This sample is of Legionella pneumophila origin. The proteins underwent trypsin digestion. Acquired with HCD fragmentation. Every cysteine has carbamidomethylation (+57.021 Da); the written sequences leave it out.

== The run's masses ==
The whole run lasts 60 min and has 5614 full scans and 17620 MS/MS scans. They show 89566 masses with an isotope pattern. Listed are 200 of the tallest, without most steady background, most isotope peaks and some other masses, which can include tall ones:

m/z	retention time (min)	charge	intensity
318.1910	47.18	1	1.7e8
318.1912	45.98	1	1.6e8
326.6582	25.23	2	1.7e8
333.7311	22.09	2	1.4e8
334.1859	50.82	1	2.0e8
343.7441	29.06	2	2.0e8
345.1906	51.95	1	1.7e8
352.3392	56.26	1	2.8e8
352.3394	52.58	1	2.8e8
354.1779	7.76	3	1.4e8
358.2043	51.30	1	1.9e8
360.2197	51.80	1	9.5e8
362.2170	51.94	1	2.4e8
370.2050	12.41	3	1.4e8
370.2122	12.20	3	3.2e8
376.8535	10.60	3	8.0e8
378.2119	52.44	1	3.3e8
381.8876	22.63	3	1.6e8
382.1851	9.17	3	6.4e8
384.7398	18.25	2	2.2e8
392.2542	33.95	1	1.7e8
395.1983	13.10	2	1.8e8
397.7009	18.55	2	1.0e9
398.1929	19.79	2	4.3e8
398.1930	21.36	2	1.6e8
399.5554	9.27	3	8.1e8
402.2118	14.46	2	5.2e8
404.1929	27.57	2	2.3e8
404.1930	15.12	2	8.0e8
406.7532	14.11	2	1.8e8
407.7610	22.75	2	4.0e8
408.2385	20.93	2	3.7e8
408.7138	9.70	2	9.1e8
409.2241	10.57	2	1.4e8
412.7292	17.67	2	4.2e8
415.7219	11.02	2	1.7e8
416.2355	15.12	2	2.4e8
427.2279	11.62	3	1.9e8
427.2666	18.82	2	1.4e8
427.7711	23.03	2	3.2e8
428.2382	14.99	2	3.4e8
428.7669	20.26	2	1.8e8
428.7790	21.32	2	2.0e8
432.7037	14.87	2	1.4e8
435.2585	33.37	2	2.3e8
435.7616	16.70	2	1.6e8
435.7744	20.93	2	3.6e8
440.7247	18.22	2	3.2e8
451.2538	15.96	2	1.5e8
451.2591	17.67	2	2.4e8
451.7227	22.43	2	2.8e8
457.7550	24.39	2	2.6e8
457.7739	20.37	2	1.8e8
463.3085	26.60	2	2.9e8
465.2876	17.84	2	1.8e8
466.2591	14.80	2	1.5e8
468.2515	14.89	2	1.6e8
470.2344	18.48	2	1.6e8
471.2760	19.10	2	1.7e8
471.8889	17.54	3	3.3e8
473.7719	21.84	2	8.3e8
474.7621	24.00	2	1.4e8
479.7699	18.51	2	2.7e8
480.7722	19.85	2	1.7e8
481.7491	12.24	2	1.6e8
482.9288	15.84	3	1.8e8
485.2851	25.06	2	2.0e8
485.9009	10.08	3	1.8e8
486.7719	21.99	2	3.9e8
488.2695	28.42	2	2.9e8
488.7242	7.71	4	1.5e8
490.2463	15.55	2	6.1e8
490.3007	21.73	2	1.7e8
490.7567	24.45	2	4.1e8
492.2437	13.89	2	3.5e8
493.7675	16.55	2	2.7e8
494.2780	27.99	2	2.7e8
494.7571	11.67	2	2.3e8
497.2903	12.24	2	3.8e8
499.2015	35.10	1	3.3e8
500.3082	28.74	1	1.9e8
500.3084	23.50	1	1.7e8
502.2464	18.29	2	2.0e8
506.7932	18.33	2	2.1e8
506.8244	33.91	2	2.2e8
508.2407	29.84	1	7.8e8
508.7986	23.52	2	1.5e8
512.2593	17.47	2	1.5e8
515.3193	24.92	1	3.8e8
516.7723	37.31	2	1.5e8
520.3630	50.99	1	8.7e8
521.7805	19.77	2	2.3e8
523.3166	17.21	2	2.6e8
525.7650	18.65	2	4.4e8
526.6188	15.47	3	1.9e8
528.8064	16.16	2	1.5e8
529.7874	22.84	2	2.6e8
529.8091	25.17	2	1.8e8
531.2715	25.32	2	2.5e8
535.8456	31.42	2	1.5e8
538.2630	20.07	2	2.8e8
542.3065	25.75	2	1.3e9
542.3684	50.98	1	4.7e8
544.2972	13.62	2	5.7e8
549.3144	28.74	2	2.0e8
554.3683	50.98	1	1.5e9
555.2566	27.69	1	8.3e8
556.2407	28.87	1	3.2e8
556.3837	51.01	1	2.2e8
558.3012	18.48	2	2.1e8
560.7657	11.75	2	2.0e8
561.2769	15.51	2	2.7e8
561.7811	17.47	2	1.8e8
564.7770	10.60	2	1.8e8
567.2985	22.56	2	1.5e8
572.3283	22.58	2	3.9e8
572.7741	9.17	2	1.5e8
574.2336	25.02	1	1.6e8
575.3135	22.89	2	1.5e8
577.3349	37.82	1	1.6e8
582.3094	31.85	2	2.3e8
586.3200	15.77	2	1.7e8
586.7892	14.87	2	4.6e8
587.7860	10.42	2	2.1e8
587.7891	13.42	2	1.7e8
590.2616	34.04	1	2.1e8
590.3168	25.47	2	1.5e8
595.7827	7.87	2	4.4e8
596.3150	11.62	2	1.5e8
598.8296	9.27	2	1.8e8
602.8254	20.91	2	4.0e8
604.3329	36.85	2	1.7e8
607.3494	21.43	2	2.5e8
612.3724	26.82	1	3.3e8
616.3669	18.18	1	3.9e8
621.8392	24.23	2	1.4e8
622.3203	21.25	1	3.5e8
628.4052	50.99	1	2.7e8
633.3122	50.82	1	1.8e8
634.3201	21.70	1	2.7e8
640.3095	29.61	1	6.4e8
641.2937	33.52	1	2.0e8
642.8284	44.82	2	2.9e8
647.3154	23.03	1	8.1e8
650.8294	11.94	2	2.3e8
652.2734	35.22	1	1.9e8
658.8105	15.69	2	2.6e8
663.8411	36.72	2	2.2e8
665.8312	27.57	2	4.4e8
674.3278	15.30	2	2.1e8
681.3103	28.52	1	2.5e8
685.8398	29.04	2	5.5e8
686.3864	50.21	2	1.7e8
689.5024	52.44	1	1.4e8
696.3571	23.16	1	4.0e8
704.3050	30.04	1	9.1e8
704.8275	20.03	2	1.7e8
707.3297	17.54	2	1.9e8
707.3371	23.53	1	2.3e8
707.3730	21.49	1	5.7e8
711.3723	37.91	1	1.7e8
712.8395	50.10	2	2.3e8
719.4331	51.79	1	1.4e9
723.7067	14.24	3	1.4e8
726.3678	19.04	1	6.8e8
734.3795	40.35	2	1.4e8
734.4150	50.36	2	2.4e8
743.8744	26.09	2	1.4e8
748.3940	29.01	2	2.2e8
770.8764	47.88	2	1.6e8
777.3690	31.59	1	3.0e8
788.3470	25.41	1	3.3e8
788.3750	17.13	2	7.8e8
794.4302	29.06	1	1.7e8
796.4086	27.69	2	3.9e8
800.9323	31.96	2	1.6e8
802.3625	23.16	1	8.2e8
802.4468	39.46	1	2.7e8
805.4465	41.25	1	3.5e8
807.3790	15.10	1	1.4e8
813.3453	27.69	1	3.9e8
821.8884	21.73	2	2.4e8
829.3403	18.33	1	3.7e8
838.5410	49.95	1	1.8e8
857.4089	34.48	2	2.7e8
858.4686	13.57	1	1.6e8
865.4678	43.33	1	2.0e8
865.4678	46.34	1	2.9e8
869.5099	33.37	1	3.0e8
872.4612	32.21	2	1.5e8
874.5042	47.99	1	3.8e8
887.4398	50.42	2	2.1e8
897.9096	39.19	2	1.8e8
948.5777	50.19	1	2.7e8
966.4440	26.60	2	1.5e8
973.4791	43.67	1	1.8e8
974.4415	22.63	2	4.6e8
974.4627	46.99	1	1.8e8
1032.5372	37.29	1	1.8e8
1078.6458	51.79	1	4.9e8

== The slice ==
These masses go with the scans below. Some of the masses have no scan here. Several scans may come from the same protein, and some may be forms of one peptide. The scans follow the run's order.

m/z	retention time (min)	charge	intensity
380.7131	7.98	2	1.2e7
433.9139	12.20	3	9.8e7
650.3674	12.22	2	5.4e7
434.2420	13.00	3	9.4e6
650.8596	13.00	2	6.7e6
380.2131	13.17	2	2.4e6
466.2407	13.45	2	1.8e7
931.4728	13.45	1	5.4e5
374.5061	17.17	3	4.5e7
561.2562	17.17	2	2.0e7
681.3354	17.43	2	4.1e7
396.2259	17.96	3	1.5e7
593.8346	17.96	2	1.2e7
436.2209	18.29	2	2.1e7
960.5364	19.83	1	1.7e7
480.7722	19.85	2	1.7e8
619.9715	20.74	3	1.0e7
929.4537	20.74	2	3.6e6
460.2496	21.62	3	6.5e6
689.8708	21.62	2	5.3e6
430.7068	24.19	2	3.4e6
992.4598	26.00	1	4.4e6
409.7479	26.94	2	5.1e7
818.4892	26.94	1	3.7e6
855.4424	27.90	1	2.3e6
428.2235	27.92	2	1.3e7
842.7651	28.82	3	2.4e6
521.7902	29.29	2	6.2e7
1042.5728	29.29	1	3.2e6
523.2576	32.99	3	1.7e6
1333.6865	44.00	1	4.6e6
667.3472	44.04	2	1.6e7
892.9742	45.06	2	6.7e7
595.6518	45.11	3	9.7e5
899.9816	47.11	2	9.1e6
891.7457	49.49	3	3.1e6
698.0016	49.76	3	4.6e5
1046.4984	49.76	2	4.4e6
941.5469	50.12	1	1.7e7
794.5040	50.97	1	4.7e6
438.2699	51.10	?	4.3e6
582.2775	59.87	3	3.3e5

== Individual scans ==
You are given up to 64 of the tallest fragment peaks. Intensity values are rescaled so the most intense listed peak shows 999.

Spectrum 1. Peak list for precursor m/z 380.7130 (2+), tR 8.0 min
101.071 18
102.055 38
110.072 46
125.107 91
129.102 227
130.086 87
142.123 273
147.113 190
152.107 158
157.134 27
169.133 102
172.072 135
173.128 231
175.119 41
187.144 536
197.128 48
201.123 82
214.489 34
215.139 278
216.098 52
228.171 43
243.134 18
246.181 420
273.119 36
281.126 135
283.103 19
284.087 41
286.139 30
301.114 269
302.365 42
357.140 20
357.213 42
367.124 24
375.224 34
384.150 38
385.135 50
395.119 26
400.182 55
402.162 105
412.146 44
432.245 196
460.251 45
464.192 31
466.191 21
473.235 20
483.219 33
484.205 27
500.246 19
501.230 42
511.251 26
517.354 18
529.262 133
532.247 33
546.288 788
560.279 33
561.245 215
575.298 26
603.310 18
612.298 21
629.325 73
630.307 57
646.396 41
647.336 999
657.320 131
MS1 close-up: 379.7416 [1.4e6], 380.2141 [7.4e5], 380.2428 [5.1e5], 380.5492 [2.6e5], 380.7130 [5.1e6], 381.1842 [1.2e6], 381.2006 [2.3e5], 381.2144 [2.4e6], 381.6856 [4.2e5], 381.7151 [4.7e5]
Best candidate: LTNGEVK
Confidence: 0.99
Source protein: ATP synthase subunit alpha 2 (atpA2, Q5ZR99)
Marked peaks:
mz,ion
102.055,imm. E
129.102,y1-H2O
130.086,y1-NH3
147.113,y1
172.072,int. NG
187.144,a2
197.128,b2-H2O
215.139,b2
216.098,int. TN
228.171,y2-H2O
246.181,y2
273.119,int. TNG
283.103,int. NGE-H2O
286.139,int. GEV
301.114,int. NGE
357.213,y3-H2O
375.224,y3
400.182,int. NGEV
402.162,int. TNGE
432.245,y4
529.262,y5-NH3
546.288,y5
629.325,y6-H2O
630.307,y6-NH3
647.336,y6

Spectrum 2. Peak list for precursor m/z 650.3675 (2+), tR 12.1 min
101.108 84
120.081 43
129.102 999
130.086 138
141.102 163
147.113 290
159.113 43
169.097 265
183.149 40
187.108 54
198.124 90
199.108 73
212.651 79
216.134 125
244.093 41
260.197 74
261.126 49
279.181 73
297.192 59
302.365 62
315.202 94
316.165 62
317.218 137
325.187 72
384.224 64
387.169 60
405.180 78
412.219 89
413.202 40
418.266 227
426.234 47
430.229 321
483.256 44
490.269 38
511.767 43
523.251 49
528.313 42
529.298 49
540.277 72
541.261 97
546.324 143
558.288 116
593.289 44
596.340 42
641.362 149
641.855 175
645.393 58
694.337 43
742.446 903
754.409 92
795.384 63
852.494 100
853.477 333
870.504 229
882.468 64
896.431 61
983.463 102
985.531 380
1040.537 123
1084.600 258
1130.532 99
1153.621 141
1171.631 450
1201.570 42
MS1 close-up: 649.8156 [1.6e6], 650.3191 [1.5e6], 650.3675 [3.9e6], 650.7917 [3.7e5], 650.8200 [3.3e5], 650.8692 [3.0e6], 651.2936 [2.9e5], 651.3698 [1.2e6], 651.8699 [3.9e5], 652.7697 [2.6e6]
Best candidate: KSVDQPVQTGLK
Confidence: 0.99
Source protein: ATP synthase subunit alpha 2 (atpA2, Q5ZR99)
Marked peaks:
mz,ion
101.108,a1
129.102,y1-H2O
130.086,y1-NH3
147.113,y1
159.113,int. SV-CO
169.097,int. SV-H2O
187.108,int. SV
198.124,b2-H2O
199.108,b2-NH3
216.134,b2
244.093,int. DQ
260.197,y2
297.192,b3-H2O
315.202,b3
317.218,y3
325.187,int. QPV
412.219,b4-H2O
413.202,b4-NH3
418.266,y4
426.234,int. PVQT
430.229,b4
483.256,b9-H2O^2
511.767,b10-H2O^2
528.313,y5-H2O
529.298,y5-NH3
540.277,b5-H2O
541.261,b5-NH3
546.324,y5
558.288,b5
596.340,int. PVQTGL
641.362,parent-H2O^2
641.855,parent-NH3^2
645.393,y6
742.446,y7
754.409,b7
852.494,y8-H2O
853.477,y8-NH3
870.504,y8
882.468,b8
985.531,y9
1040.537,b10
1084.600,y10
1153.621,b11
1171.631,y11

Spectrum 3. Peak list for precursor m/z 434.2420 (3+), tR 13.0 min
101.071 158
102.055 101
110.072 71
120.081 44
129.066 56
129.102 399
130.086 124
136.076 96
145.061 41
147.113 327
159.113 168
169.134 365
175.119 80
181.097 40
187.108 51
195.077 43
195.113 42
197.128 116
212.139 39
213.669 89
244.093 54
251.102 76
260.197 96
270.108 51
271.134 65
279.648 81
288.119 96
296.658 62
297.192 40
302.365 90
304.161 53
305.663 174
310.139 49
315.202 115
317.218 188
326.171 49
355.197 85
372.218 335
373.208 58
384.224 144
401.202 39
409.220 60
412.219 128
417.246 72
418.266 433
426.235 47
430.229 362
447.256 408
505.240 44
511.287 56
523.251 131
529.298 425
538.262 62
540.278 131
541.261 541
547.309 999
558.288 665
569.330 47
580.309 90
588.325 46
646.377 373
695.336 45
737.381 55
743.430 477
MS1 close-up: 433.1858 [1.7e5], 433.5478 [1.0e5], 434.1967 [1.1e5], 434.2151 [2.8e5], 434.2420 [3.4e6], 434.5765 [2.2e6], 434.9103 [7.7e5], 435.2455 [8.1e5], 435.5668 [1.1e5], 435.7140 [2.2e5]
Compared with scan 2, this peptide measures about 0.98 Da heavier. Shared peaks include that scan's b3, b4, b5, y1, y2, y3 and y4. Moved by the same mass: scan 2's y5 to 547.309, y6 to 646.377, y7 to 743.430.
Best candidate: KSVDQPVQ(+0.98)TGLK
Confidence: 0.99
Source protein: ATP synthase subunit alpha 2 (atpA2, Q5ZR99)
Marked peaks:
mz,ion
101.071,imm. Q
129.102,y1-H2O
130.086,y1-NH3
147.113,y1
159.113,y3^2
169.134,int. PV-CO
187.108,int. SV
197.128,int. PV
244.093,int. DQ
260.197,y2
270.108,int. Q(+0.98)TG-H2O
271.134,b5-NH3^2
279.648,b5^2
288.119,int. Q(+0.98)TG
297.192,b3-H2O
315.202,b3
317.218,y3
326.171,int. PVQ(+0.98)
372.218,y7^2
401.202,int. Q(+0.98)TGL
412.219,b4-H2O
418.266,y4
430.229,b4
529.298,y5-H2O
540.278,b5-H2O
541.261,b5-NH3
547.309,y5
558.288,b5
646.377,y6
737.381,b7-NH3
743.430,y7

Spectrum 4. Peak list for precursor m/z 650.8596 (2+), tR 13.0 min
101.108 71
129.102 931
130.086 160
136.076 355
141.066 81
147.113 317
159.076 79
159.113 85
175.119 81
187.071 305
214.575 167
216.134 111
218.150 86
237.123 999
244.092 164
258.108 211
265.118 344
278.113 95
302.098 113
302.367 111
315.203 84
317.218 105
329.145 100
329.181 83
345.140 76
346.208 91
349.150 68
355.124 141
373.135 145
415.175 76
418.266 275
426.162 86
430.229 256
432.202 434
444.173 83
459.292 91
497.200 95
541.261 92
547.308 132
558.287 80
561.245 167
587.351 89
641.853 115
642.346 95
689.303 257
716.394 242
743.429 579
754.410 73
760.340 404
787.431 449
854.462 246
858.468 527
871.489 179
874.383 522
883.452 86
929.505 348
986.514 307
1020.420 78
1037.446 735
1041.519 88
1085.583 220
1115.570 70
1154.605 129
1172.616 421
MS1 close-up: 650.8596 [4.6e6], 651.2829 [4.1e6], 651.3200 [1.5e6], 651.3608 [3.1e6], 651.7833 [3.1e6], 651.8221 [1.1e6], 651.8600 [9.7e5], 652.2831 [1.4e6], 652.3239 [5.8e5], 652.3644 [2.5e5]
The same neutral mass as scan 3, in a different charge state and at about the same time. The peaks in common include that scan's b3, b4, b5, y1, y3, y4, y5 and y7.
Best candidate: KSVDQPVQ(+0.98)TGLK
Confidence: 0.99
Source protein: ATP synthase subunit alpha 2 (atpA2, Q5ZR99)
Marked peaks:
mz,ion
101.108,a1
129.102,y1-H2O
130.086,y1-NH3
147.113,y1
216.134,b2
315.203,b3
317.218,y3
418.266,y4
430.229,b4
541.261,b5-NH3
547.308,y5
558.287,b5
641.853,parent-H2O^2
642.346,parent-NH3^2
743.429,y7
754.410,b7
854.462,y8-NH3
871.489,y8
883.452,b8
986.514,y9
1041.519,b10
1085.583,y10
1154.605,b11
1172.616,y11

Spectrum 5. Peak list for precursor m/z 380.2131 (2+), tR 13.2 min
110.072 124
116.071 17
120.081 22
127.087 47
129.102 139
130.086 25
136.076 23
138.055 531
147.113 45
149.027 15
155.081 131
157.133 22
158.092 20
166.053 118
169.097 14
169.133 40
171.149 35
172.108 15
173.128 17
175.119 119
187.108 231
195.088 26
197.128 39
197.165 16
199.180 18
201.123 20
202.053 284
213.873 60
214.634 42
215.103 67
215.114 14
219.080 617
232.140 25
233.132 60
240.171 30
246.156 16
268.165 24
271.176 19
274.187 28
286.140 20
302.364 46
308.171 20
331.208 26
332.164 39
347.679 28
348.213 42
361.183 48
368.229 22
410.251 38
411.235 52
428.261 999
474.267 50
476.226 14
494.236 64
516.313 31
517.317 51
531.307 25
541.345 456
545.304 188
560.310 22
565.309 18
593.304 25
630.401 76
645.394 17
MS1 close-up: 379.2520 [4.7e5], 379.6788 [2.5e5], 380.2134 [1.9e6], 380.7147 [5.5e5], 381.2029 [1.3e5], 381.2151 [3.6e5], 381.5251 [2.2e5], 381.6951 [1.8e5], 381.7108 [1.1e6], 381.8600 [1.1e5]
Best candidate: AM(+15.99)IPVGR
Confidence: 0.99
Source protein: ATP synthase subunit alpha 2 (atpA2, Q5ZR99)
Marked peaks:
mz,ion
155.081,b2-CH4SO
158.092,y1-NH3
169.133,int. PV-CO
175.119,y1
197.128,int. PV
214.634,y4^2
215.114,y2-NH3
219.080,b2
232.140,y2
268.165,b3-CH4SO
271.176,y5^2
331.208,y3
332.164,b3
348.213,parent-CH4SO^2
410.251,y4-H2O
411.235,y4-NH3
428.261,y4
541.345,y5

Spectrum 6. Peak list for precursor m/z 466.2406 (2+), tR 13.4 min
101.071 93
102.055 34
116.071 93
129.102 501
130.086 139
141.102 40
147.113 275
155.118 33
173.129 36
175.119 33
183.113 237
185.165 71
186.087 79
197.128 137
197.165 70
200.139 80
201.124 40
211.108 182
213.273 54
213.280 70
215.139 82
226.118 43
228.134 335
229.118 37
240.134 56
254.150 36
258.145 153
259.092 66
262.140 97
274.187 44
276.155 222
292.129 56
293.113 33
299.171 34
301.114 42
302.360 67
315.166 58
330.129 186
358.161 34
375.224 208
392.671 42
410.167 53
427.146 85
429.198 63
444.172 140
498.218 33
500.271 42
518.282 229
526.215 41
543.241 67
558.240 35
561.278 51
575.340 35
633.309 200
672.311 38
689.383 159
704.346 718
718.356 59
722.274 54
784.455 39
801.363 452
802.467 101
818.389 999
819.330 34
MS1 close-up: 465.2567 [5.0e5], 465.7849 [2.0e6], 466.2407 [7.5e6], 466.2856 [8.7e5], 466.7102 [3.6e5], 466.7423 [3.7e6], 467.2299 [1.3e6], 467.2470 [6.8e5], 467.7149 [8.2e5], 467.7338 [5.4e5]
Best candidate: INADE(+14.02)VEK
Confidence: 0.90
Source protein: ATP synthase subunit alpha 2 (atpA2, Q5ZR99)
Marked peaks:
mz,ion
102.055,imm. E
129.102,y1-H2O
130.086,y1-NH3
147.113,y1
186.087,int. NA
200.139,a2
201.124,int. VE-CO
211.108,b2-NH3
228.134,b2
229.118,int. VE
258.145,y2-H2O
259.092,int. DE(+14.02)
276.155,y2
299.171,b3
301.114,int. NAD
330.129,int. ADE(+14.02)
358.161,int. DE(+14.02)V
375.224,y3
429.198,int. ADE(+14.02)V
444.172,int. NADE(+14.02)
500.271,y4-H2O
518.282,y4
633.309,y5
704.346,y6
801.363,y7-NH3
818.389,y7

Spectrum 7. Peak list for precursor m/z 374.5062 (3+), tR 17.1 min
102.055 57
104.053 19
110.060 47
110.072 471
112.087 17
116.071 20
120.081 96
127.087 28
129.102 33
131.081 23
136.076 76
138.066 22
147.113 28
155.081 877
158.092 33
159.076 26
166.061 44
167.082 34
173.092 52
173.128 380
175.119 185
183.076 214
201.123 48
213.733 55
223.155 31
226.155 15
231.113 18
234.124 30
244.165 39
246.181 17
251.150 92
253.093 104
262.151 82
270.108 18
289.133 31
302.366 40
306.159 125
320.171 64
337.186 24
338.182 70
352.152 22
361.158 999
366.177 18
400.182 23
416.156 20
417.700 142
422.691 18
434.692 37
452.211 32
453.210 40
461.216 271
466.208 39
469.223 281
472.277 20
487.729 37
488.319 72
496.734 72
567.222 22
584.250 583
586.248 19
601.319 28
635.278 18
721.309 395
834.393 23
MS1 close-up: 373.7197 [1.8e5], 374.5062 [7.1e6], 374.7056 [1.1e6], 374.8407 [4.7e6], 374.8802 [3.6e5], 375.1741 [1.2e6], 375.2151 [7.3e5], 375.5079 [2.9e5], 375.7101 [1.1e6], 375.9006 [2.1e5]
Best candidate: EASLHDYMR
Confidence: 0.99
Source protein: ATP synthase subunit alpha 2 (atpA2, Q5ZR99)
Marked peaks:
mz,ion
102.055,a1
104.053,imm. M
110.072,imm. H
112.087,imm. R-NH3
131.081,int. AS-CO
136.076,imm. Y
158.092,y1-NH3
159.076,int. AS
173.092,a2
173.128,int. SL-CO
175.119,y1
183.076,b2-H2O
201.123,int. SL
223.155,int. LH-CO
251.150,int. LH
253.093,int. HD
270.108,b3-H2O
289.133,y2-NH3
306.159,y2
320.171,int. SLH-H2O
338.182,int. SLH
352.152,y5-H2O^2
361.158,y5^2
366.177,int. LHD
416.156,int. HDY
417.700,y6^2
452.211,y7-H2O^2
453.210,int. SLHD
461.216,y7^2
469.223,y3
487.729,y8-H2O^2
496.734,y8^2
567.222,y4-NH3
584.250,y4
635.278,b6-H2O
721.309,y5
834.393,y6

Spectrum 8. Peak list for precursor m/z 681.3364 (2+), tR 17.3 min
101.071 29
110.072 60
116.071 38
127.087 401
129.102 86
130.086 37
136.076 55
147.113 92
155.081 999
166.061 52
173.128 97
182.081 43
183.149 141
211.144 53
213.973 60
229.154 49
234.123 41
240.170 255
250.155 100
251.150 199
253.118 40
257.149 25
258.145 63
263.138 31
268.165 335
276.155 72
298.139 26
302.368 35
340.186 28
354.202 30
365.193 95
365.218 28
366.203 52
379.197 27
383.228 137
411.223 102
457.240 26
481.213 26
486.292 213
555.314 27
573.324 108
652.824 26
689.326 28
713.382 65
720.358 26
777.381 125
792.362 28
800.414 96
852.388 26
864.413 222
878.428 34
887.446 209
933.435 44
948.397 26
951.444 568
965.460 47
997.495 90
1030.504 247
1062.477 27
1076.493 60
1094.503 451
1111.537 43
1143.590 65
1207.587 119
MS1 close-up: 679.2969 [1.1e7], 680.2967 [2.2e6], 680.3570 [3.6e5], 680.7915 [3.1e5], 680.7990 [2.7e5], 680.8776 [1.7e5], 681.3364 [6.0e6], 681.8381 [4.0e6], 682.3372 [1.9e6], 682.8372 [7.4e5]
Best candidate: GPIE(+14.02)SSGM(+15.99)SPIEK
Confidence: 0.90
Source protein: ATP synthase subunit alpha 2 (atpA2, Q5ZR99)
Marked peaks:
mz,ion
127.087,a2
129.102,y1-H2O
130.086,y1-NH3
147.113,y1
155.081,b2
183.149,int. PI-CO
211.144,int. PI
229.154,int. IE(+14.02)-CO
240.170,a3
250.155,b3-H2O
257.149,int. IE(+14.02)
258.145,y2-H2O
268.165,b3
276.155,y2
340.186,int. PIE
354.202,int. PIE(+14.02)
383.228,a4
411.223,b4
486.292,y4
555.314,y5-H2O
573.324,y5
652.824,y12^2
713.382,y7-CH4SO
720.358,y6
777.381,y7
800.414,y8-CH4SO
864.413,y8
887.446,y9-CH4SO
933.435,y9-H2O
951.444,y9
1030.504,y10-CH4SO
1076.493,y10-H2O
1094.503,y10
1143.590,y11-CH4SO
1207.587,y11

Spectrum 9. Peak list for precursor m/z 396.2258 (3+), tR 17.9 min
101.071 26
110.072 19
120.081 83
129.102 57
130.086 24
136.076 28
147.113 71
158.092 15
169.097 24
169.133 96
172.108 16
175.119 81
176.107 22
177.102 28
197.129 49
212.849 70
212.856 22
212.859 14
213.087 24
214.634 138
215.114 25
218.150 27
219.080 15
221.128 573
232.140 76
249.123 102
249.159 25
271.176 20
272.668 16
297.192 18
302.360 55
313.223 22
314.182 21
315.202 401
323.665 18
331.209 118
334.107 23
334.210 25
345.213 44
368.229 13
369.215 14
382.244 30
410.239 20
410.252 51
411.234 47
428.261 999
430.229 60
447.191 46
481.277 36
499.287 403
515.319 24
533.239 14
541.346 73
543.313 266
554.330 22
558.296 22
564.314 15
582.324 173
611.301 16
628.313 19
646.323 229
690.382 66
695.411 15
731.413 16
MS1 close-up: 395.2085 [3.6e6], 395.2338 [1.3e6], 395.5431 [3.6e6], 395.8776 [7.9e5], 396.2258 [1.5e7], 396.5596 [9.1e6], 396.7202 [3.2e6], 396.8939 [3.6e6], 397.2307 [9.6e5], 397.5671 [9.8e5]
Compared with scan 5, this peptide measures about 427.24 Da heavier. Shared peaks include scan 5's y1, y2, y3, y4, y4^2, y5 and y5^2. Moved by the same mass: that scan's b2 to 646.323 (b6 here).
Best candidate: KAIDAM(+15.99)IPVGR
Confidence: 0.99
Source protein: ATP synthase subunit alpha 2 (atpA2, Q5ZR99)
Marked peaks:
mz,ion
158.092,y1-NH3
169.133,int. PV-CO
175.119,y1
197.129,int. PV
214.634,y4^2
215.114,y2-NH3
219.080,int. AM(+15.99)
232.140,y2
271.176,y5^2
313.223,b3
314.182,y3-NH3
323.665,b6^2
331.209,y3
334.107,int. DAM(+15.99)
410.239,b4-H2O
410.252,y4-H2O
411.234,y4-NH3
428.261,y4
447.191,int. IDAM(+15.99)
481.277,b5-H2O
499.287,b5
541.346,y5
582.324,b6-CH4SO
628.313,b6-H2O
646.323,b6
695.411,b7-CH4SO

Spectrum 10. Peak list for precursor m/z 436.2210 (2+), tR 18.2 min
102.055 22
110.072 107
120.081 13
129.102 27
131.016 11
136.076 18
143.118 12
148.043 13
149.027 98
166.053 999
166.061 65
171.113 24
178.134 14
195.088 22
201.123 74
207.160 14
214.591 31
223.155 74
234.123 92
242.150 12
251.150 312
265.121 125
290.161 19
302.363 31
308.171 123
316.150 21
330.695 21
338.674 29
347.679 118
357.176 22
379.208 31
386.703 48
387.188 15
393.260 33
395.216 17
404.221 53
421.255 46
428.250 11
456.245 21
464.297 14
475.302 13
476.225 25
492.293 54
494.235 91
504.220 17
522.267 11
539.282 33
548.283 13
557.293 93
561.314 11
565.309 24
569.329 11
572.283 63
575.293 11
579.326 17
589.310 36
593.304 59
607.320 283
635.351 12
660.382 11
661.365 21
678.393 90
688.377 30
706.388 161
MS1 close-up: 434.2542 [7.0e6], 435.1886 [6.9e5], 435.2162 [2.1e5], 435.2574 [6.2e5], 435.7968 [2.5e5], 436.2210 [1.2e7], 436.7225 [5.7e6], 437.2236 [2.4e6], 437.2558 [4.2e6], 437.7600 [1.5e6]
Best candidate: LHGLADVM(+15.99)
Confidence: 0.99
Source protein: ATP synthase subunit alpha 2 (atpA2, Q5ZR99)
Marked peaks:
mz,ion
102.055,y1-CH4SO
110.072,imm. H
143.118,int. GL-CO
148.043,y1-H2O
166.053,y1
171.113,int. GL
195.088,int. HG
201.123,y2-CH4SO
223.155,a2
242.150,int. GLA
251.150,b2
265.121,y2
290.161,b3-H2O
308.171,b3
316.150,y3-CH4SO
357.176,int. GLAD
379.208,int. HGLA
387.188,y4-CH4SO
393.260,a4
404.221,parent-CH4SO^2
421.255,b4
464.297,a5
492.293,b5
557.293,y6-CH4SO
579.326,a6
589.310,b6-H2O
607.320,b6
678.393,a7
688.377,b7-H2O
706.388,b7

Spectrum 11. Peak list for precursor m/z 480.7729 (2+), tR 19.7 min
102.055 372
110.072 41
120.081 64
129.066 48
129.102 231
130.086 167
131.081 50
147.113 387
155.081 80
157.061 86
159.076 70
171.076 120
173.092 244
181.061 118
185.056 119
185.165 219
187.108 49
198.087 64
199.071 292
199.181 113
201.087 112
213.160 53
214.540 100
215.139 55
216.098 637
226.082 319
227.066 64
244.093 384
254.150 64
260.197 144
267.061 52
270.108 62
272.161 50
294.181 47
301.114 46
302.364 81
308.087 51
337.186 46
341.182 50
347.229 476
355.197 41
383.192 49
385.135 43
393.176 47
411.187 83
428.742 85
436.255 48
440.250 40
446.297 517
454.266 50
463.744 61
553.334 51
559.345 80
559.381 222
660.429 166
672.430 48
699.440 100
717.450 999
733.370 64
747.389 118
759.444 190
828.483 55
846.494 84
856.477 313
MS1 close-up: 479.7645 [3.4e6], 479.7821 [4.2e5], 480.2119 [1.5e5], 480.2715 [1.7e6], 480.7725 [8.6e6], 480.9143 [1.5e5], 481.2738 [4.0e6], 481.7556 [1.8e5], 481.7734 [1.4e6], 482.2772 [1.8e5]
Best candidate: NEGTIVSLK
Confidence: 0.99
Source protein: ATP synthase subunit alpha 2 (atpA2, Q5ZR99)
Marked peaks:
mz,ion
102.055,imm. E
129.102,y1-H2O
130.086,y1-NH3
131.081,int. GT-CO
147.113,y1
159.076,int. GT
185.165,int. IV-CO
187.108,int. VS
213.160,int. IV
215.139,y4-NH3^2
216.098,a2
226.082,b2-H2O
227.066,b2-NH3
244.093,b2
254.150,int. GTI-H2O
260.197,y2
272.161,int. GTI
301.114,b3
347.229,y3
385.135,b4-NH3
446.297,y4
559.381,y5
660.429,y6
699.440,y7-H2O
717.450,y7
828.483,y8-H2O
846.494,y8

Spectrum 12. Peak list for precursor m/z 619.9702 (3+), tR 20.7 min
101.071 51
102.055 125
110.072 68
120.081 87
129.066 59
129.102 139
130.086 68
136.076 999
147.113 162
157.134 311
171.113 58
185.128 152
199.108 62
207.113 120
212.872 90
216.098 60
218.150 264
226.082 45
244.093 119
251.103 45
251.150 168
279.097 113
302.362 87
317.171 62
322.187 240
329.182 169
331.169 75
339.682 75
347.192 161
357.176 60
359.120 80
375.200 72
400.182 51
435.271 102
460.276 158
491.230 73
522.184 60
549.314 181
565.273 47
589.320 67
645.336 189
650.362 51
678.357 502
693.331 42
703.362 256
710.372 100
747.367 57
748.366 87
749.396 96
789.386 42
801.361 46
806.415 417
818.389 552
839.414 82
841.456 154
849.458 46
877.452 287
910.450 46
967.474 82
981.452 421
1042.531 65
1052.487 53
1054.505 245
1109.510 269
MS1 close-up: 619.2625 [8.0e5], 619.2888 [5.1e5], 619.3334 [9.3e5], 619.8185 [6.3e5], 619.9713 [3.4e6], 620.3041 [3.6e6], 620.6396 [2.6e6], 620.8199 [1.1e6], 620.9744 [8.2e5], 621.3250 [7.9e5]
Best candidate: LHAINEAGAYDNEIEAK
Confidence: 0.99
Source protein: ATP synthase subunit alpha 2 (atpA2, Q5ZR99)
Marked peaks:
mz,ion
101.071,int. AG-CO
102.055,imm. E
110.072,imm. H
129.066,int. AG
129.102,y1-H2O
130.086,y1-NH3
136.076,imm. Y
147.113,y1
157.134,int. AI-CO
185.128,int. AI
216.098,int. NE-CO
218.150,y2
226.082,int. NE-H2O
244.093,int. NE
251.103,int. YD-CO
251.150,b2
279.097,int. YD
322.187,b3
329.182,y3-H2O
331.169,b6-NH3^2
339.682,b6^2
347.192,y3
357.176,int. INE
359.120,int. DNE
375.200,b7^2
435.271,b4
460.276,y4
491.230,y8^2
522.184,int. YDNE
549.314,b5
589.320,y5
650.362,a6
678.357,b6
703.362,y6
749.396,b7
789.386,b8-NH3
801.361,y7-NH3
806.415,b8
818.389,y7
849.458,a9
877.452,b9
981.452,y8
1052.487,y9
1109.510,y10

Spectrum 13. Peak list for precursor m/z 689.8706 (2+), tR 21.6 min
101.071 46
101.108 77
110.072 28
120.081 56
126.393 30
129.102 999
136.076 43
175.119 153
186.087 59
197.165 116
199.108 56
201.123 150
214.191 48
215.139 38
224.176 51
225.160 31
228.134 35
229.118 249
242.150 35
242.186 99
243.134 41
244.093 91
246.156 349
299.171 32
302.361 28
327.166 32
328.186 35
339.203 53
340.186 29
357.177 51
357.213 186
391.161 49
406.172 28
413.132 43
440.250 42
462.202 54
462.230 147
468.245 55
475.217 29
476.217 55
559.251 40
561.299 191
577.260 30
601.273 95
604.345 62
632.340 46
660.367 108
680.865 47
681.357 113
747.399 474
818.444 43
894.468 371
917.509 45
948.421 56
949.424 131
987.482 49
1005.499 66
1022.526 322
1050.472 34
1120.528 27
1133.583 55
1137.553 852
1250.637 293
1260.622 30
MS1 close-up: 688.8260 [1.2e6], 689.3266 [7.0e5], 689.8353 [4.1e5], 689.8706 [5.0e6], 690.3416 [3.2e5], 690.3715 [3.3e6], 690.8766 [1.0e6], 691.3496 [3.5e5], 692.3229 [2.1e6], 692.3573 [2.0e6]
Best candidate: KIDQFSVVSEAR
Confidence: 0.99
Source protein: ATP synthase subunit alpha 2 (atpA2, Q5ZR99)
Marked peaks:
mz,ion
101.071,imm. Q
101.108,a1
120.081,imm. F
175.119,y1
201.123,int. ID-CO
214.191,a2
224.176,b2-H2O
225.160,b2-NH3
229.118,int. ID
242.186,b2
244.093,int. DQ
246.156,y2
339.203,b3-H2O
340.186,b3-NH3
357.177,int. IDQ
357.213,b3
391.161,int. DQF
462.230,y4
468.245,b4-NH3
561.299,y5
604.345,a5
632.340,b5
660.367,y6
680.865,parent-H2O^2
681.357,parent-NH3^2
747.399,y7
818.444,b7
894.468,y8
917.509,b8
1005.499,y9-NH3
1022.526,y9
1120.528,y10-NH3
1133.583,b10
1137.553,y10
1250.637,y11

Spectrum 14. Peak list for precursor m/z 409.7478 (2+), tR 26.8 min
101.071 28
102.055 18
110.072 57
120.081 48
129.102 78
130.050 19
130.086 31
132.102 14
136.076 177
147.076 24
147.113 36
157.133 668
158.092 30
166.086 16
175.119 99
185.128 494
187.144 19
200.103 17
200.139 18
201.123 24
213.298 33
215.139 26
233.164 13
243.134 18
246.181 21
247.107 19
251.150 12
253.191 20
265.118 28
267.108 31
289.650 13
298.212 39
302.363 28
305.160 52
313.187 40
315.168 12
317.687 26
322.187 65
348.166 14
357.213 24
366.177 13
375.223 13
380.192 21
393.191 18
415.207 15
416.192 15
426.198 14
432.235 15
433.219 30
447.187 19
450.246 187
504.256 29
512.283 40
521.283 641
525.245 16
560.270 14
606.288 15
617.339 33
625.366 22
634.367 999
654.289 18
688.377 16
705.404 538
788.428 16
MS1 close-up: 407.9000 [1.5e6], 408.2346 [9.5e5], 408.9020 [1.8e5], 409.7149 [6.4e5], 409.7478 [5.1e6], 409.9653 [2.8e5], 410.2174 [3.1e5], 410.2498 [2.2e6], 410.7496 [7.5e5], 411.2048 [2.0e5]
Best candidate: LALAQFR
Confidence: 0.99
Source protein: ATP synthase subunit alpha 2 (atpA2, Q5ZR99)
Marked peaks:
mz,ion
101.071,imm. Q
120.081,imm. F
157.133,a2
158.092,y1-NH3
175.119,y1
185.128,b2
200.103,int. AQ
298.212,b3
305.160,y2-NH3
313.187,int. LAQ
317.687,y5^2
322.187,y2
432.235,y3-H2O
433.219,y3-NH3
450.246,y3
504.256,y4-NH3
521.283,y4
617.339,y5-NH3
634.367,y5
688.377,y6-NH3
705.404,y6

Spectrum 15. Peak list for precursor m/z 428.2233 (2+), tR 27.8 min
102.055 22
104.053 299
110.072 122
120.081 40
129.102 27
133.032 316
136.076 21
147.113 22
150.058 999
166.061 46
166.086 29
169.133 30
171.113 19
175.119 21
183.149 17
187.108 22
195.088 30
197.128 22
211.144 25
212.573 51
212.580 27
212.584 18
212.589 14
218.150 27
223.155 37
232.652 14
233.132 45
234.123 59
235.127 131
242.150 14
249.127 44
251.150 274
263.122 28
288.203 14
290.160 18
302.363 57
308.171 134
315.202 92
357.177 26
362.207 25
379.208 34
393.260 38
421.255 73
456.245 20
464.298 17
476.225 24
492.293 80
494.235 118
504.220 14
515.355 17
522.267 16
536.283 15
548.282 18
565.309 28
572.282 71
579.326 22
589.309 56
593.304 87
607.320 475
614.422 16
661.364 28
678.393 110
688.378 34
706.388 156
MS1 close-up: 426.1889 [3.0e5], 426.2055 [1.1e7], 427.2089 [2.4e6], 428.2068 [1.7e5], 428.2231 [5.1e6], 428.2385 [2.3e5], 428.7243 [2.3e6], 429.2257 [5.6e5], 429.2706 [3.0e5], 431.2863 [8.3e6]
Relative to scan 10, the neutral mass is about 16.00 Da lighter. Recurring here: that scan's b2, b3, b4, b5, b6 and b7. Moved by the same mass: scan 10's y1 to 150.058, y2 to 249.127.
Best candidate: LHGLADVM
Confidence: 0.99
Source protein: ATP synthase subunit alpha 2 (atpA2, Q5ZR99)
Marked peaks:
mz,ion
104.053,imm. M
110.072,imm. H
150.058,y1
171.113,int. GL
195.088,int. HG
223.155,a2
242.150,int. GLA
249.127,y2
251.150,b2
290.160,b3-H2O
308.171,b3
357.177,int. GLAD
379.208,int. HGLA
393.260,a4
421.255,b4
464.298,a5
492.293,b5
579.326,a6
589.309,b6-H2O
607.320,b6
678.393,a7
688.378,b7-H2O
706.388,b7

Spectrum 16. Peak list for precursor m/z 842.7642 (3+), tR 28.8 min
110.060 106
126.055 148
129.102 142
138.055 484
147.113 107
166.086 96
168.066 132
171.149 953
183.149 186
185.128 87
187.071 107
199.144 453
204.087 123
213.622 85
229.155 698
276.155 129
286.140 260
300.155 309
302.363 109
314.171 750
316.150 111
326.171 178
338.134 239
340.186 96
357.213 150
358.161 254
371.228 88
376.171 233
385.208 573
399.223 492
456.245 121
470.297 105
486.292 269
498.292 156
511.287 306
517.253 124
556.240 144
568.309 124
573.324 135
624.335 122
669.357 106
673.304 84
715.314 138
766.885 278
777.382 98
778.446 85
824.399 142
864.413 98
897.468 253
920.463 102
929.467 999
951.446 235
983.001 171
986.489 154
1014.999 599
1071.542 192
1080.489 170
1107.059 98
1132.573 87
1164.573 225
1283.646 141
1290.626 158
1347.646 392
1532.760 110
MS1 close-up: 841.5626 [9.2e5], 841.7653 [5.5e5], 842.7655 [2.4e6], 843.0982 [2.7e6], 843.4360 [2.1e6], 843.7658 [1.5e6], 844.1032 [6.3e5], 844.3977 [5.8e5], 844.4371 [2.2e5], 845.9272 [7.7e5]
Relative to scan 8, this peptide measures about 1164.61 Da heavier. Recurring here: that scan's y1, y2, y4, y5, y7, y8 and y9.
Best candidate: VVDALGNPIDGKGPIESSGM(+15.99)SPIEK
Confidence: 0.99
Source protein: ATP synthase subunit alpha 2 (atpA2, Q5ZR99)
Marked peaks:
mz,ion
129.102,y1-H2O
147.113,y1
171.149,a2
185.128,int. AL
187.071,int. DA
199.144,b2
276.155,y2
286.140,int. VDA
300.155,int. DAL
314.171,b3
326.171,int. PID
340.186,int. PIE
357.213,a4
371.228,y3-H2O
385.208,b4
399.223,int. VDAL
470.297,a5
486.292,y4
498.292,b5
511.287,int. PIDGK
568.309,int. PIDGKG
573.324,y5
669.357,b7
766.885,y15^2
777.382,y7
824.399,y16^2
864.413,y8
897.468,y18-CH4SO^2
920.463,y18-H2O^2
929.467,y18^2
951.446,y9
983.001,y20-CH4SO^2
986.489,y19^2
1014.999,y20^2
1071.542,y21^2
1080.489,y10
1107.059,y22^2
1132.573,y23-CH4SO^2
1164.573,y23^2
1283.646,y13-CH4SO
1290.626,y12
1347.646,y13
1532.760,y15

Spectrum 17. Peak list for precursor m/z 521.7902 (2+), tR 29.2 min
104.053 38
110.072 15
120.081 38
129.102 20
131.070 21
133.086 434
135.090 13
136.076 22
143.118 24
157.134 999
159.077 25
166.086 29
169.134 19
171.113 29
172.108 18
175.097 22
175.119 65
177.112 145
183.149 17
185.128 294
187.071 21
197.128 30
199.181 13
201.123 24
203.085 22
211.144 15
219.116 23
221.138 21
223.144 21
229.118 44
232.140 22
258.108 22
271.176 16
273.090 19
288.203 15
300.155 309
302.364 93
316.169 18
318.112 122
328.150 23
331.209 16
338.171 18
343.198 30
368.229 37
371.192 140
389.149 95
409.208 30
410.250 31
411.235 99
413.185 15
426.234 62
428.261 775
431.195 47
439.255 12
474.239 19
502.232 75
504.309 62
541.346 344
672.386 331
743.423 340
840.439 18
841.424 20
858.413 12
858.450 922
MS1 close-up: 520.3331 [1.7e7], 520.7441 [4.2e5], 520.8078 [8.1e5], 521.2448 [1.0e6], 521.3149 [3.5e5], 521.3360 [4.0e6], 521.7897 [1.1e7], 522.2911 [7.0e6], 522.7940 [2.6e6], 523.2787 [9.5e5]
Relative to scan 9, the neutral mass is about 144.09 Da lighter. The peaks in common include that scan's y1, y2, y3, y4, y5 and y5^2. Shifted by that mass: scan 9's b6 to 502.232 (b5 here).
Best candidate: AIDAMIPVGR
Confidence: 0.99
Source protein: ATP synthase subunit alpha 2 (atpA2, Q5ZR99)
Marked peaks:
mz,ion
104.053,imm. M
157.134,a2
159.077,int. DA-CO
169.134,int. PV-CO
175.119,y1
183.149,int. IP-CO
185.128,b2
187.071,int. DA
197.128,int. PV
201.123,int. ID-CO
203.085,int. AM
211.144,int. IP
229.118,int. ID
232.140,y2
271.176,y5^2
300.155,b3
316.169,int. AMI
318.112,int. DAM
331.209,y3
343.198,a4
371.192,b4
410.250,y4-H2O
411.235,y4-NH3
428.261,y4
431.195,int. IDAM
474.239,a5
502.232,b5
541.346,y5
672.386,y6
743.423,y7
840.439,y8-H2O
841.424,y8-NH3
858.450,y8

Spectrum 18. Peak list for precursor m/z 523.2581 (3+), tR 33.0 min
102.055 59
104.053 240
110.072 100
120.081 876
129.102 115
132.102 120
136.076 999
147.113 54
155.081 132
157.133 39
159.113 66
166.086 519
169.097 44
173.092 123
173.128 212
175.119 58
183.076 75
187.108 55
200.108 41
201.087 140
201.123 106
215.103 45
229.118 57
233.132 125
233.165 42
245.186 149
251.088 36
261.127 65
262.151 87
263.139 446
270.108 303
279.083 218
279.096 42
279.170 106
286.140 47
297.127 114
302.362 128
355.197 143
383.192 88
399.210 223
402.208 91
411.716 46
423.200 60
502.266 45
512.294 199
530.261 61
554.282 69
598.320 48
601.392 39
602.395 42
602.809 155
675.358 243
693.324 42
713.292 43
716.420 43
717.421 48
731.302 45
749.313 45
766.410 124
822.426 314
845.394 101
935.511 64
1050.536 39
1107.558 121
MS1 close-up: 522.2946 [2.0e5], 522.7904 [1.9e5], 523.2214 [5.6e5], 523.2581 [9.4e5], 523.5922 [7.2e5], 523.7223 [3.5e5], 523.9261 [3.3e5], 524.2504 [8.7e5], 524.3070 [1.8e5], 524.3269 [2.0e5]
Best candidate: EAYPGDIFYLHSR
Confidence: 0.99
Source protein: ATP synthase subunit alpha 2 (atpA2, Q5ZR99)
Marked peaks:
mz,ion
102.055,a1
110.072,imm. H
120.081,imm. F
136.076,imm. Y
155.081,int. PG
173.092,a2
175.119,y1
183.076,b2-H2O
200.108,y3^2
201.087,b2
201.123,int. DI-CO
229.118,int. DI
262.151,y2
270.108,int. PGD
286.140,int. GDI
383.192,int. PGDI
399.210,y3
402.208,y10^3
411.716,y6^2
512.294,y4
530.261,int. PGDIF
554.282,y9^2
602.809,y10^2
675.358,y5
693.324,int. PGDIFY
822.426,y6
935.511,y7
1050.536,y8
1107.558,y9

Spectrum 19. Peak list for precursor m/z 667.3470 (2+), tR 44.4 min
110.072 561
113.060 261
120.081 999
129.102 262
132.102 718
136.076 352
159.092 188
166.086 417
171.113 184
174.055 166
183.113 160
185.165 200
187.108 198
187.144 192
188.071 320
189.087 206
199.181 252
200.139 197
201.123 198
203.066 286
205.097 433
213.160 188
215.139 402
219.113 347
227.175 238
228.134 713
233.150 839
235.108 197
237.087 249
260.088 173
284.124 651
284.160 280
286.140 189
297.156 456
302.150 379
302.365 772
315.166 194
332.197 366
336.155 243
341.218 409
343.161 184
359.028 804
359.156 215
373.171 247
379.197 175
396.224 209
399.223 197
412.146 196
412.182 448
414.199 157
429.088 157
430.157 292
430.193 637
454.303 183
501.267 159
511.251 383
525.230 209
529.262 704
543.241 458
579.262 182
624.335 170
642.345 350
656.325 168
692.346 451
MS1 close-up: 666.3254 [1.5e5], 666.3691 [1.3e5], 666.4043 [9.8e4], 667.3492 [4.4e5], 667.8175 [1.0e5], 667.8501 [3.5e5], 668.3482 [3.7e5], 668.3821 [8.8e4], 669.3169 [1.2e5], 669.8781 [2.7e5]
Best candidate: DSVGAVILGDSSTL
Confidence: 0.99
Source protein: ATP synthase subunit alpha 2 (atpA2, Q5ZR99)
Marked peaks:
mz,ion
132.102,y1
203.066,b2
215.139,y2-H2O
228.134,int. VGA
233.150,y2
260.088,int. GDS
284.124,b3-H2O
286.140,int. LGD
315.166,int. SVGA
341.218,int. GAVI
359.156,b4
373.171,int. LGDS
399.223,int. ILGD
412.182,b5-H2O
430.193,b5
501.267,a6
511.251,b6-H2O
529.262,b6
579.262,y6
624.335,b7-H2O
642.345,b7
692.346,y7

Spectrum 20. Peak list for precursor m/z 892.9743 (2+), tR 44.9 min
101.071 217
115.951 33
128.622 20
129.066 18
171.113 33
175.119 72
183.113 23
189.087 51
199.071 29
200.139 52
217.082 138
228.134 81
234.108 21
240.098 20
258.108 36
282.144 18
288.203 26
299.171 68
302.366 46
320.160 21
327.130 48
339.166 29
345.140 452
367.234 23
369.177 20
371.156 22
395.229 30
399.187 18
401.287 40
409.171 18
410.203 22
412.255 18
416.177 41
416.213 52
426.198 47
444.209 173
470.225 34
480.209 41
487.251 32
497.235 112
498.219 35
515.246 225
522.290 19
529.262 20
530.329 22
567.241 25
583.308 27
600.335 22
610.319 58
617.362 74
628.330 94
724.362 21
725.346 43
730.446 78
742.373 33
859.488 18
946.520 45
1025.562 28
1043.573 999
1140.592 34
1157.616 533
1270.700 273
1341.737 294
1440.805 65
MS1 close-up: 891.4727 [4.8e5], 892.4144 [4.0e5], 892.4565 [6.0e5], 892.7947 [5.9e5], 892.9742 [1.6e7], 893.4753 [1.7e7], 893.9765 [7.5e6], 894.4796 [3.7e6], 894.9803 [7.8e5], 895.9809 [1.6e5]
Best candidate: SEQVALNPSEISELIR
Confidence: 0.99
Source protein: ATP synthase subunit alpha 2 (atpA2, Q5ZR99)
Marked peaks:
mz,ion
101.071,imm. Q
171.113,int. VA
175.119,y1
189.087,a2
199.071,b2-H2O
200.139,int. QV-CO
217.082,b2
228.134,int. QV
240.098,int. EQ-H2O
258.108,int. EQ
288.203,y2
299.171,int. QVA
327.130,b3-H2O
345.140,b3
401.287,y3
412.255,int. QVAL
416.213,a4
426.198,b4-H2O
444.209,b4
487.251,a5
497.235,b5-H2O
498.219,b5-NH3
515.246,b5
522.290,y9^2
530.329,y4
600.335,y5-NH3
610.319,b6-H2O
617.362,y5
628.330,b6
724.362,b7-H2O
725.346,b7-NH3
730.446,y6
742.373,b7
859.488,y7
946.520,y8
1025.562,y9-H2O
1043.573,y9
1140.592,y10-NH3
1157.616,y10
1270.700,y11
1341.737,y12
1440.805,y13

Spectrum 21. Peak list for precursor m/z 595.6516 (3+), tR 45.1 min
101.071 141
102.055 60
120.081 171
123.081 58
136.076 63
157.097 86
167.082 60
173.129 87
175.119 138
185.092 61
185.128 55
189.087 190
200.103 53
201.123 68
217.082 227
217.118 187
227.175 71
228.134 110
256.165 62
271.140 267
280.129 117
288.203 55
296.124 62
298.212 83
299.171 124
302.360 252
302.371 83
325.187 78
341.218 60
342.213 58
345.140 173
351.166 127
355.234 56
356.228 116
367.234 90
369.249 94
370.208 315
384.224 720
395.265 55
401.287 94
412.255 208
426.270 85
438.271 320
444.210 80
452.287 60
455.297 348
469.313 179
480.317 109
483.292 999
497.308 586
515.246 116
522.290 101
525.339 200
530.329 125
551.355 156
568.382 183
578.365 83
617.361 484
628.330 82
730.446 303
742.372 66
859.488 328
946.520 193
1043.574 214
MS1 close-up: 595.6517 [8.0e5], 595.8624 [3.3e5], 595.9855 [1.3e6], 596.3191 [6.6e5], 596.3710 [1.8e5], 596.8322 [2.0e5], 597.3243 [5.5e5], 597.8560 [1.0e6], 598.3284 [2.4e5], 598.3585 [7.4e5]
Same neutral mass as scan 20, at another charge and at about the same time. The peaks in common include scan 20's y3, y4, y5, y6, y7, y8, y9 and y9^2.
Best candidate: SEQVALNPSEISELIR
Confidence: 0.99
Source protein: ATP synthase subunit alpha 2 (atpA2, Q5ZR99)
Marked peaks:
mz,ion
101.071,imm. Q
102.055,imm. E
175.119,y1
189.087,a2
217.082,b2
288.203,y2
299.171,int. QVA
325.187,int. LNP
345.140,b3
401.287,y3
412.255,int. QVAL
444.210,b4
515.246,b5
522.290,y9^2
530.329,y4
617.361,y5
628.330,b6
730.446,y6
742.372,b7
859.488,y7
946.520,y8
1043.574,y9

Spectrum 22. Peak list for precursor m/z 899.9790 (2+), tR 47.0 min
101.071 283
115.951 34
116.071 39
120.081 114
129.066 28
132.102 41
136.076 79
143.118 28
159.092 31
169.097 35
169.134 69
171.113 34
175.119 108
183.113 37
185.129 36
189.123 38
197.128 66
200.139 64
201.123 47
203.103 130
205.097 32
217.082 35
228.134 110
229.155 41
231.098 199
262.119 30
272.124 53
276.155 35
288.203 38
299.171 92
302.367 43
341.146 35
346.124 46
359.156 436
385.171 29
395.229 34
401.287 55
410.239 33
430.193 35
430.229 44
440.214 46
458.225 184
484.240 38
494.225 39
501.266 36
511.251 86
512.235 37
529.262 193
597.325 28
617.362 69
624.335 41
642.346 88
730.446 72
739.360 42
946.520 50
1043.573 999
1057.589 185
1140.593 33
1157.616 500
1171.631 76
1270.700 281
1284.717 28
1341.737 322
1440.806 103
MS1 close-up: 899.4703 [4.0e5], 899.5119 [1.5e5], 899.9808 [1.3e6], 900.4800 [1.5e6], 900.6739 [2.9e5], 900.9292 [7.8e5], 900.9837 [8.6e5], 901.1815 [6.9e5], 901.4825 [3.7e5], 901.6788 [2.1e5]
Against scan 20, this peptide measures about 14.01 Da heavier. Recurring here: that scan's y5, y6, y8, y9, y10, y11, y12 and y13. Moved by the same mass: that scan's b2 to 231.098, b3 to 359.156, b4 to 458.225, b5 to 529.262, b6 to 642.346.
Best candidate: SE(+14.02)QVALNPSEISELIR
Confidence: 0.85
Source protein: ATP synthase subunit alpha 2 (atpA2, Q5ZR99)
Marked peaks:
mz,ion
101.071,imm. Q
143.118,int. VA-CO
171.113,int. VA
175.119,y1
183.113,int. IS-H2O
185.129,int. AL
200.139,int. QV-CO
201.123,int. IS
203.103,a2
217.082,int. SE
228.134,int. QV
231.098,b2
272.124,int. E(+14.02)Q
288.203,y2
299.171,int. QVA
341.146,b3-H2O
359.156,b3
401.287,y3
430.229,a4
440.214,b4-H2O
458.225,b4
501.266,a5
511.251,b5-H2O
512.235,b5-NH3
529.262,b5
617.362,y5
624.335,b6-H2O
642.346,b6
730.446,y6
739.360,b7-NH3
946.520,y8
1043.573,y9
1140.593,y10-NH3
1157.616,y10
1270.700,y11
1341.737,y12
1440.806,y13

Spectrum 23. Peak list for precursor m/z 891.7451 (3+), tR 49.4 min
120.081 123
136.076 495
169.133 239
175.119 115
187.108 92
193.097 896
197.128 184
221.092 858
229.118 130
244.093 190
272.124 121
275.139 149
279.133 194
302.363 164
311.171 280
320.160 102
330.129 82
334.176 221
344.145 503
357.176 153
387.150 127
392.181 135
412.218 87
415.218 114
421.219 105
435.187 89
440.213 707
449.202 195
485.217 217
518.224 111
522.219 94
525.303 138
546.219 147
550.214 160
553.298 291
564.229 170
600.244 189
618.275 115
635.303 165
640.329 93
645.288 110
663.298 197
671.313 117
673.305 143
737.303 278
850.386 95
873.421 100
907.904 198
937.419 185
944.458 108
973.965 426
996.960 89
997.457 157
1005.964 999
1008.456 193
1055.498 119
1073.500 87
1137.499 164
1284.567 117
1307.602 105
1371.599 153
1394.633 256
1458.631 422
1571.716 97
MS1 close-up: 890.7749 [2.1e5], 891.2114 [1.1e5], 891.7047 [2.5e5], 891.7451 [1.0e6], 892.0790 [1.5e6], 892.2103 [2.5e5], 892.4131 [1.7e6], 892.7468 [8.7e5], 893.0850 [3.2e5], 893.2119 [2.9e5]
Best candidate: GYLDDVPVNEISSFEASLHDYM(+15.99)R
Confidence: 0.99
Source protein: ATP synthase subunit alpha 2 (atpA2, Q5ZR99)
Marked peaks:
mz,ion
120.081,imm. F
136.076,imm. Y
169.133,int. VP-CO
175.119,y1
193.097,a2
197.128,int. VP
221.092,b2
229.118,int. LD
244.093,int. NE
311.171,int. PVN
330.129,int. DDV
334.176,b3
344.145,int. LDD
357.176,int. NEI
392.181,int. YLD
421.219,y3-CH4SO
435.187,int. SFEA
440.213,int. PVNE
449.202,b4
485.217,y3
546.219,b5-H2O
553.298,int. PVNEI
564.229,b5
600.244,y4
635.303,a6
640.329,int. PVNEIS
645.288,b6-H2O
663.298,b6
673.305,y5-CH4SO
737.303,y5
850.386,y6
873.421,y7-CH4SO
907.904,y15^2
937.419,y7
944.458,y8-CH4SO
973.965,y17-CH4SO^2
996.960,y17-H2O^2
997.457,y17-NH3^2
1005.964,y17^2
1008.456,y8
1055.498,y18^2
1073.500,y9-CH4SO
1137.499,y9
1284.567,y10
1307.602,y11-CH4SO
1371.599,y11
1394.633,y12-CH4SO
1458.631,y12
1571.716,y13

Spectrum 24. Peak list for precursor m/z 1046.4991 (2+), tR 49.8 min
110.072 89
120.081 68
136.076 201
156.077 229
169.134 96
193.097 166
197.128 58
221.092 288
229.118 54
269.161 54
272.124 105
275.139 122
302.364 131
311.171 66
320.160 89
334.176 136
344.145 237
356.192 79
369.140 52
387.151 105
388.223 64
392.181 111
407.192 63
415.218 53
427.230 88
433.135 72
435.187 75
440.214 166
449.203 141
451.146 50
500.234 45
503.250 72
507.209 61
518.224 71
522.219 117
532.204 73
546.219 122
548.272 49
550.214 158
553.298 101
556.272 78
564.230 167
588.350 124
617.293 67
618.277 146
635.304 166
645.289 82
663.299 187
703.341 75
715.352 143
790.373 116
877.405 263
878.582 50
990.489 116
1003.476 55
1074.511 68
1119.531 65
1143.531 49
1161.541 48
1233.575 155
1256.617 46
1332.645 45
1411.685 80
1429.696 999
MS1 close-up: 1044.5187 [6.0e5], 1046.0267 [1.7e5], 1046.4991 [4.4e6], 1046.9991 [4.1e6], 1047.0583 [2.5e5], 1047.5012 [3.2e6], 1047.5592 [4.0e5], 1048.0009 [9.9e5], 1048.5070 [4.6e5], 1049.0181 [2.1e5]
Compared with scan 23, this peptide measures about 581.23 Da lighter. Shared peaks include that scan's b2, b3, b4, b5 and b6. Shifted by that mass: scan 23's y5 to 156.077 (y1 here), y6 to 269.161 (y2 here), y7 to 356.192 (y3 here), y8 to 427.230 (y4 here), y9 to 556.272 (y5 here).
Best candidate: GYLDDVPVNEISSFEASLH
Confidence: 0.99
Source protein: ATP synthase subunit alpha 2 (atpA2, Q5ZR99)
Marked peaks:
mz,ion
110.072,imm. H
120.081,imm. F
136.076,imm. Y
156.077,y1
169.134,int. VP-CO
193.097,a2
197.128,int. VP
221.092,b2
229.118,int. LD
269.161,y2
311.171,int. PVN
334.176,b3
344.145,int. LDD
356.192,y3
392.181,int. YLD
427.230,y4
435.187,int. SFEA
440.214,int. PVNE
449.203,b4
507.209,int. YLDD
546.219,b5-H2O
553.298,int. PVNEI
556.272,y5
564.230,b5
617.293,y11^2
635.304,a6
645.289,b6-H2O
663.299,b6
703.341,y6
715.352,y13^2
790.373,y7
877.405,y8
990.489,y9
1119.531,y10
1233.575,y11
1332.645,y12
1411.685,y13-H2O
1429.696,y13

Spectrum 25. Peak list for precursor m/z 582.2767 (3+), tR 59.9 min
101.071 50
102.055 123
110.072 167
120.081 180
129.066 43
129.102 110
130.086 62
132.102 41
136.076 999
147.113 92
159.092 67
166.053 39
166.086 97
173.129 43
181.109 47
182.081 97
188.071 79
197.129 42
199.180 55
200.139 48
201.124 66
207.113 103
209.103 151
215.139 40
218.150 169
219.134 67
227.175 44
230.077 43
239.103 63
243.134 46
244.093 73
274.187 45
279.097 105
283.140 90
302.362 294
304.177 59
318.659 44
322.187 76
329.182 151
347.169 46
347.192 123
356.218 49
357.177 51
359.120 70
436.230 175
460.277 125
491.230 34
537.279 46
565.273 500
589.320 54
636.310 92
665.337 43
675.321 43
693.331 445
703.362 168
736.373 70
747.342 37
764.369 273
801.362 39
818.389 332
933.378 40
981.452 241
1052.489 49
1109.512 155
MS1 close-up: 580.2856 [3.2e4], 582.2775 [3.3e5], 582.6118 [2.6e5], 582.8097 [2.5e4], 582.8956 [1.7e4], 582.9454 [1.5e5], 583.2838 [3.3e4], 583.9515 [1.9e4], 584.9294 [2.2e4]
Relative to scan 12, this peptide measures about 113.08 Da lighter. The peaks in common include scan 12's y4, y5, y6, y7, y8, y8^2, y9 and y10. Shifted by that mass, divided by the ion's charge: that scan's b3 to 209.103 (b2 here), b4 to 322.187 (b3 here), b5 to 436.230 (b4 here), b6 to 565.273 (b5 here), b6^2 to 283.140 (b5^2 here).
Best candidate: HAINEAGAYDNEIEAK
Confidence: 0.99
Source protein: ATP synthase subunit alpha 2 (atpA2, Q5ZR99)
Marked peaks:
mz,ion
101.071,int. AG-CO
102.055,imm. E
110.072,imm. H
129.066,int. AG
129.102,y1-H2O
130.086,y1-NH3
136.076,imm. Y
147.113,y1
181.109,a2
200.139,y2-H2O
201.124,y2-NH3
209.103,b2
215.139,int. EI-CO
218.150,y2
230.077,int. DN
243.134,int. EI
244.093,int. NE
279.097,int. YD
283.140,b5^2
304.177,b3-H2O
318.659,b6^2
322.187,b3
329.182,y3-H2O
347.169,b7^2
347.192,y3
357.177,int. INE
359.120,int. DNE
436.230,b4
460.277,y4
491.230,y8^2
537.279,a5
565.273,b5
589.320,y5
636.310,b6
665.337,a7
675.321,b7-H2O
693.331,b7
703.362,y6
736.373,a8
747.342,b8-NH3
764.369,b8
801.362,y7-NH3
818.389,y7
981.452,y8
1052.489,y9
1109.512,y10

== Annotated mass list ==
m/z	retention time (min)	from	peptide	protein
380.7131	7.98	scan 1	LTNGEVK	atpA2
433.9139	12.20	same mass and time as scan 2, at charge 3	KSVDQPVQTGLK	atpA2
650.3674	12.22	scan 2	KSVDQPVQTGLK	atpA2
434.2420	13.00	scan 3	KSVDQPVQ(+0.98)TGLK	atpA2
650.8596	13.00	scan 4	KSVDQPVQ(+0.98)TGLK	atpA2
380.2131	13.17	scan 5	AM(+15.99)IPVGR	atpA2
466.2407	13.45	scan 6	INADE(+14.02)VEK	atpA2
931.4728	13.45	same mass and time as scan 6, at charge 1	INADE(+14.02)VEK	atpA2
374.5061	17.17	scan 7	EASLHDYMR	atpA2
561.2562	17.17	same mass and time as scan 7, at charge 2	EASLHDYMR	atpA2
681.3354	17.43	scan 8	GPIE(+14.02)SSGM(+15.99)SPIEK	atpA2
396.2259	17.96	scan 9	KAIDAM(+15.99)IPVGR	atpA2
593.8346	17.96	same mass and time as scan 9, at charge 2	KAIDAM(+15.99)IPVGR	atpA2
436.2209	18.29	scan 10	LHGLADVM(+15.99)	atpA2
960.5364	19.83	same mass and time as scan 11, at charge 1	NEGTIVSLK	atpA2
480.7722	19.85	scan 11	NEGTIVSLK	atpA2
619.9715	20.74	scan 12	LHAINEAGAYDNEIEAK	atpA2
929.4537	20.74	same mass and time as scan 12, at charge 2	LHAINEAGAYDNEIEAK	atpA2
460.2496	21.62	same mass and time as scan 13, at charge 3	KIDQFSVVSEAR	atpA2
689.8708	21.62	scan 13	KIDQFSVVSEAR	atpA2
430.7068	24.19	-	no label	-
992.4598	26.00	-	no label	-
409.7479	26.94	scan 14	LALAQFR	atpA2
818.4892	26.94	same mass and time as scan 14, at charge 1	LALAQFR	atpA2
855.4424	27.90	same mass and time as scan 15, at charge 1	LHGLADVM	atpA2
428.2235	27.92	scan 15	LHGLADVM	atpA2
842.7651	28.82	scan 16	VVDALGNPIDGKGPIESSGM(+15.99)SPIEK	atpA2
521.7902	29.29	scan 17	AIDAMIPVGR	atpA2
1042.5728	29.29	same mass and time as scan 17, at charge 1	AIDAMIPVGR	atpA2
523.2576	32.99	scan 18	EAYPGDIFYLHSR	atpA2
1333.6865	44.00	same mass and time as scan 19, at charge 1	DSVGAVILGDSSTL	atpA2
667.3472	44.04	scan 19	DSVGAVILGDSSTL	atpA2
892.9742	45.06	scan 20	SEQVALNPSEISELIR	atpA2
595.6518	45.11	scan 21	SEQVALNPSEISELIR	atpA2
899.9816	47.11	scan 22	SE(+14.02)QVALNPSEISELIR	atpA2
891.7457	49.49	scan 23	GYLDDVPVNEISSFEASLHDYM(+15.99)R	atpA2
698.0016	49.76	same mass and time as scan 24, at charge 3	GYLDDVPVNEISSFEASLH	atpA2
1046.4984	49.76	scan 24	GYLDDVPVNEISSFEASLH	atpA2
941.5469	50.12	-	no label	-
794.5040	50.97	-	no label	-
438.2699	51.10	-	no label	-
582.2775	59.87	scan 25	HAINEAGAYDNEIEAK	atpA2

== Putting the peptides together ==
- Scans 1, 2, 3, 4, 5, 6, 7, 8, 9, 10, 11, 12, 13, 14, 15, 16, 17, 18, 19, 20, 21, 22, 23, 24 and 25: 20 peptides of ATP synthase subunit alpha 2 (atpA2, Q5ZR99). These scans cover residues 2-17, 19-39, 45-52, 73-86, 111-135, 144-165, 288-300, 308-322, 399-405, 458-480 and 487-503 of its 517 residues.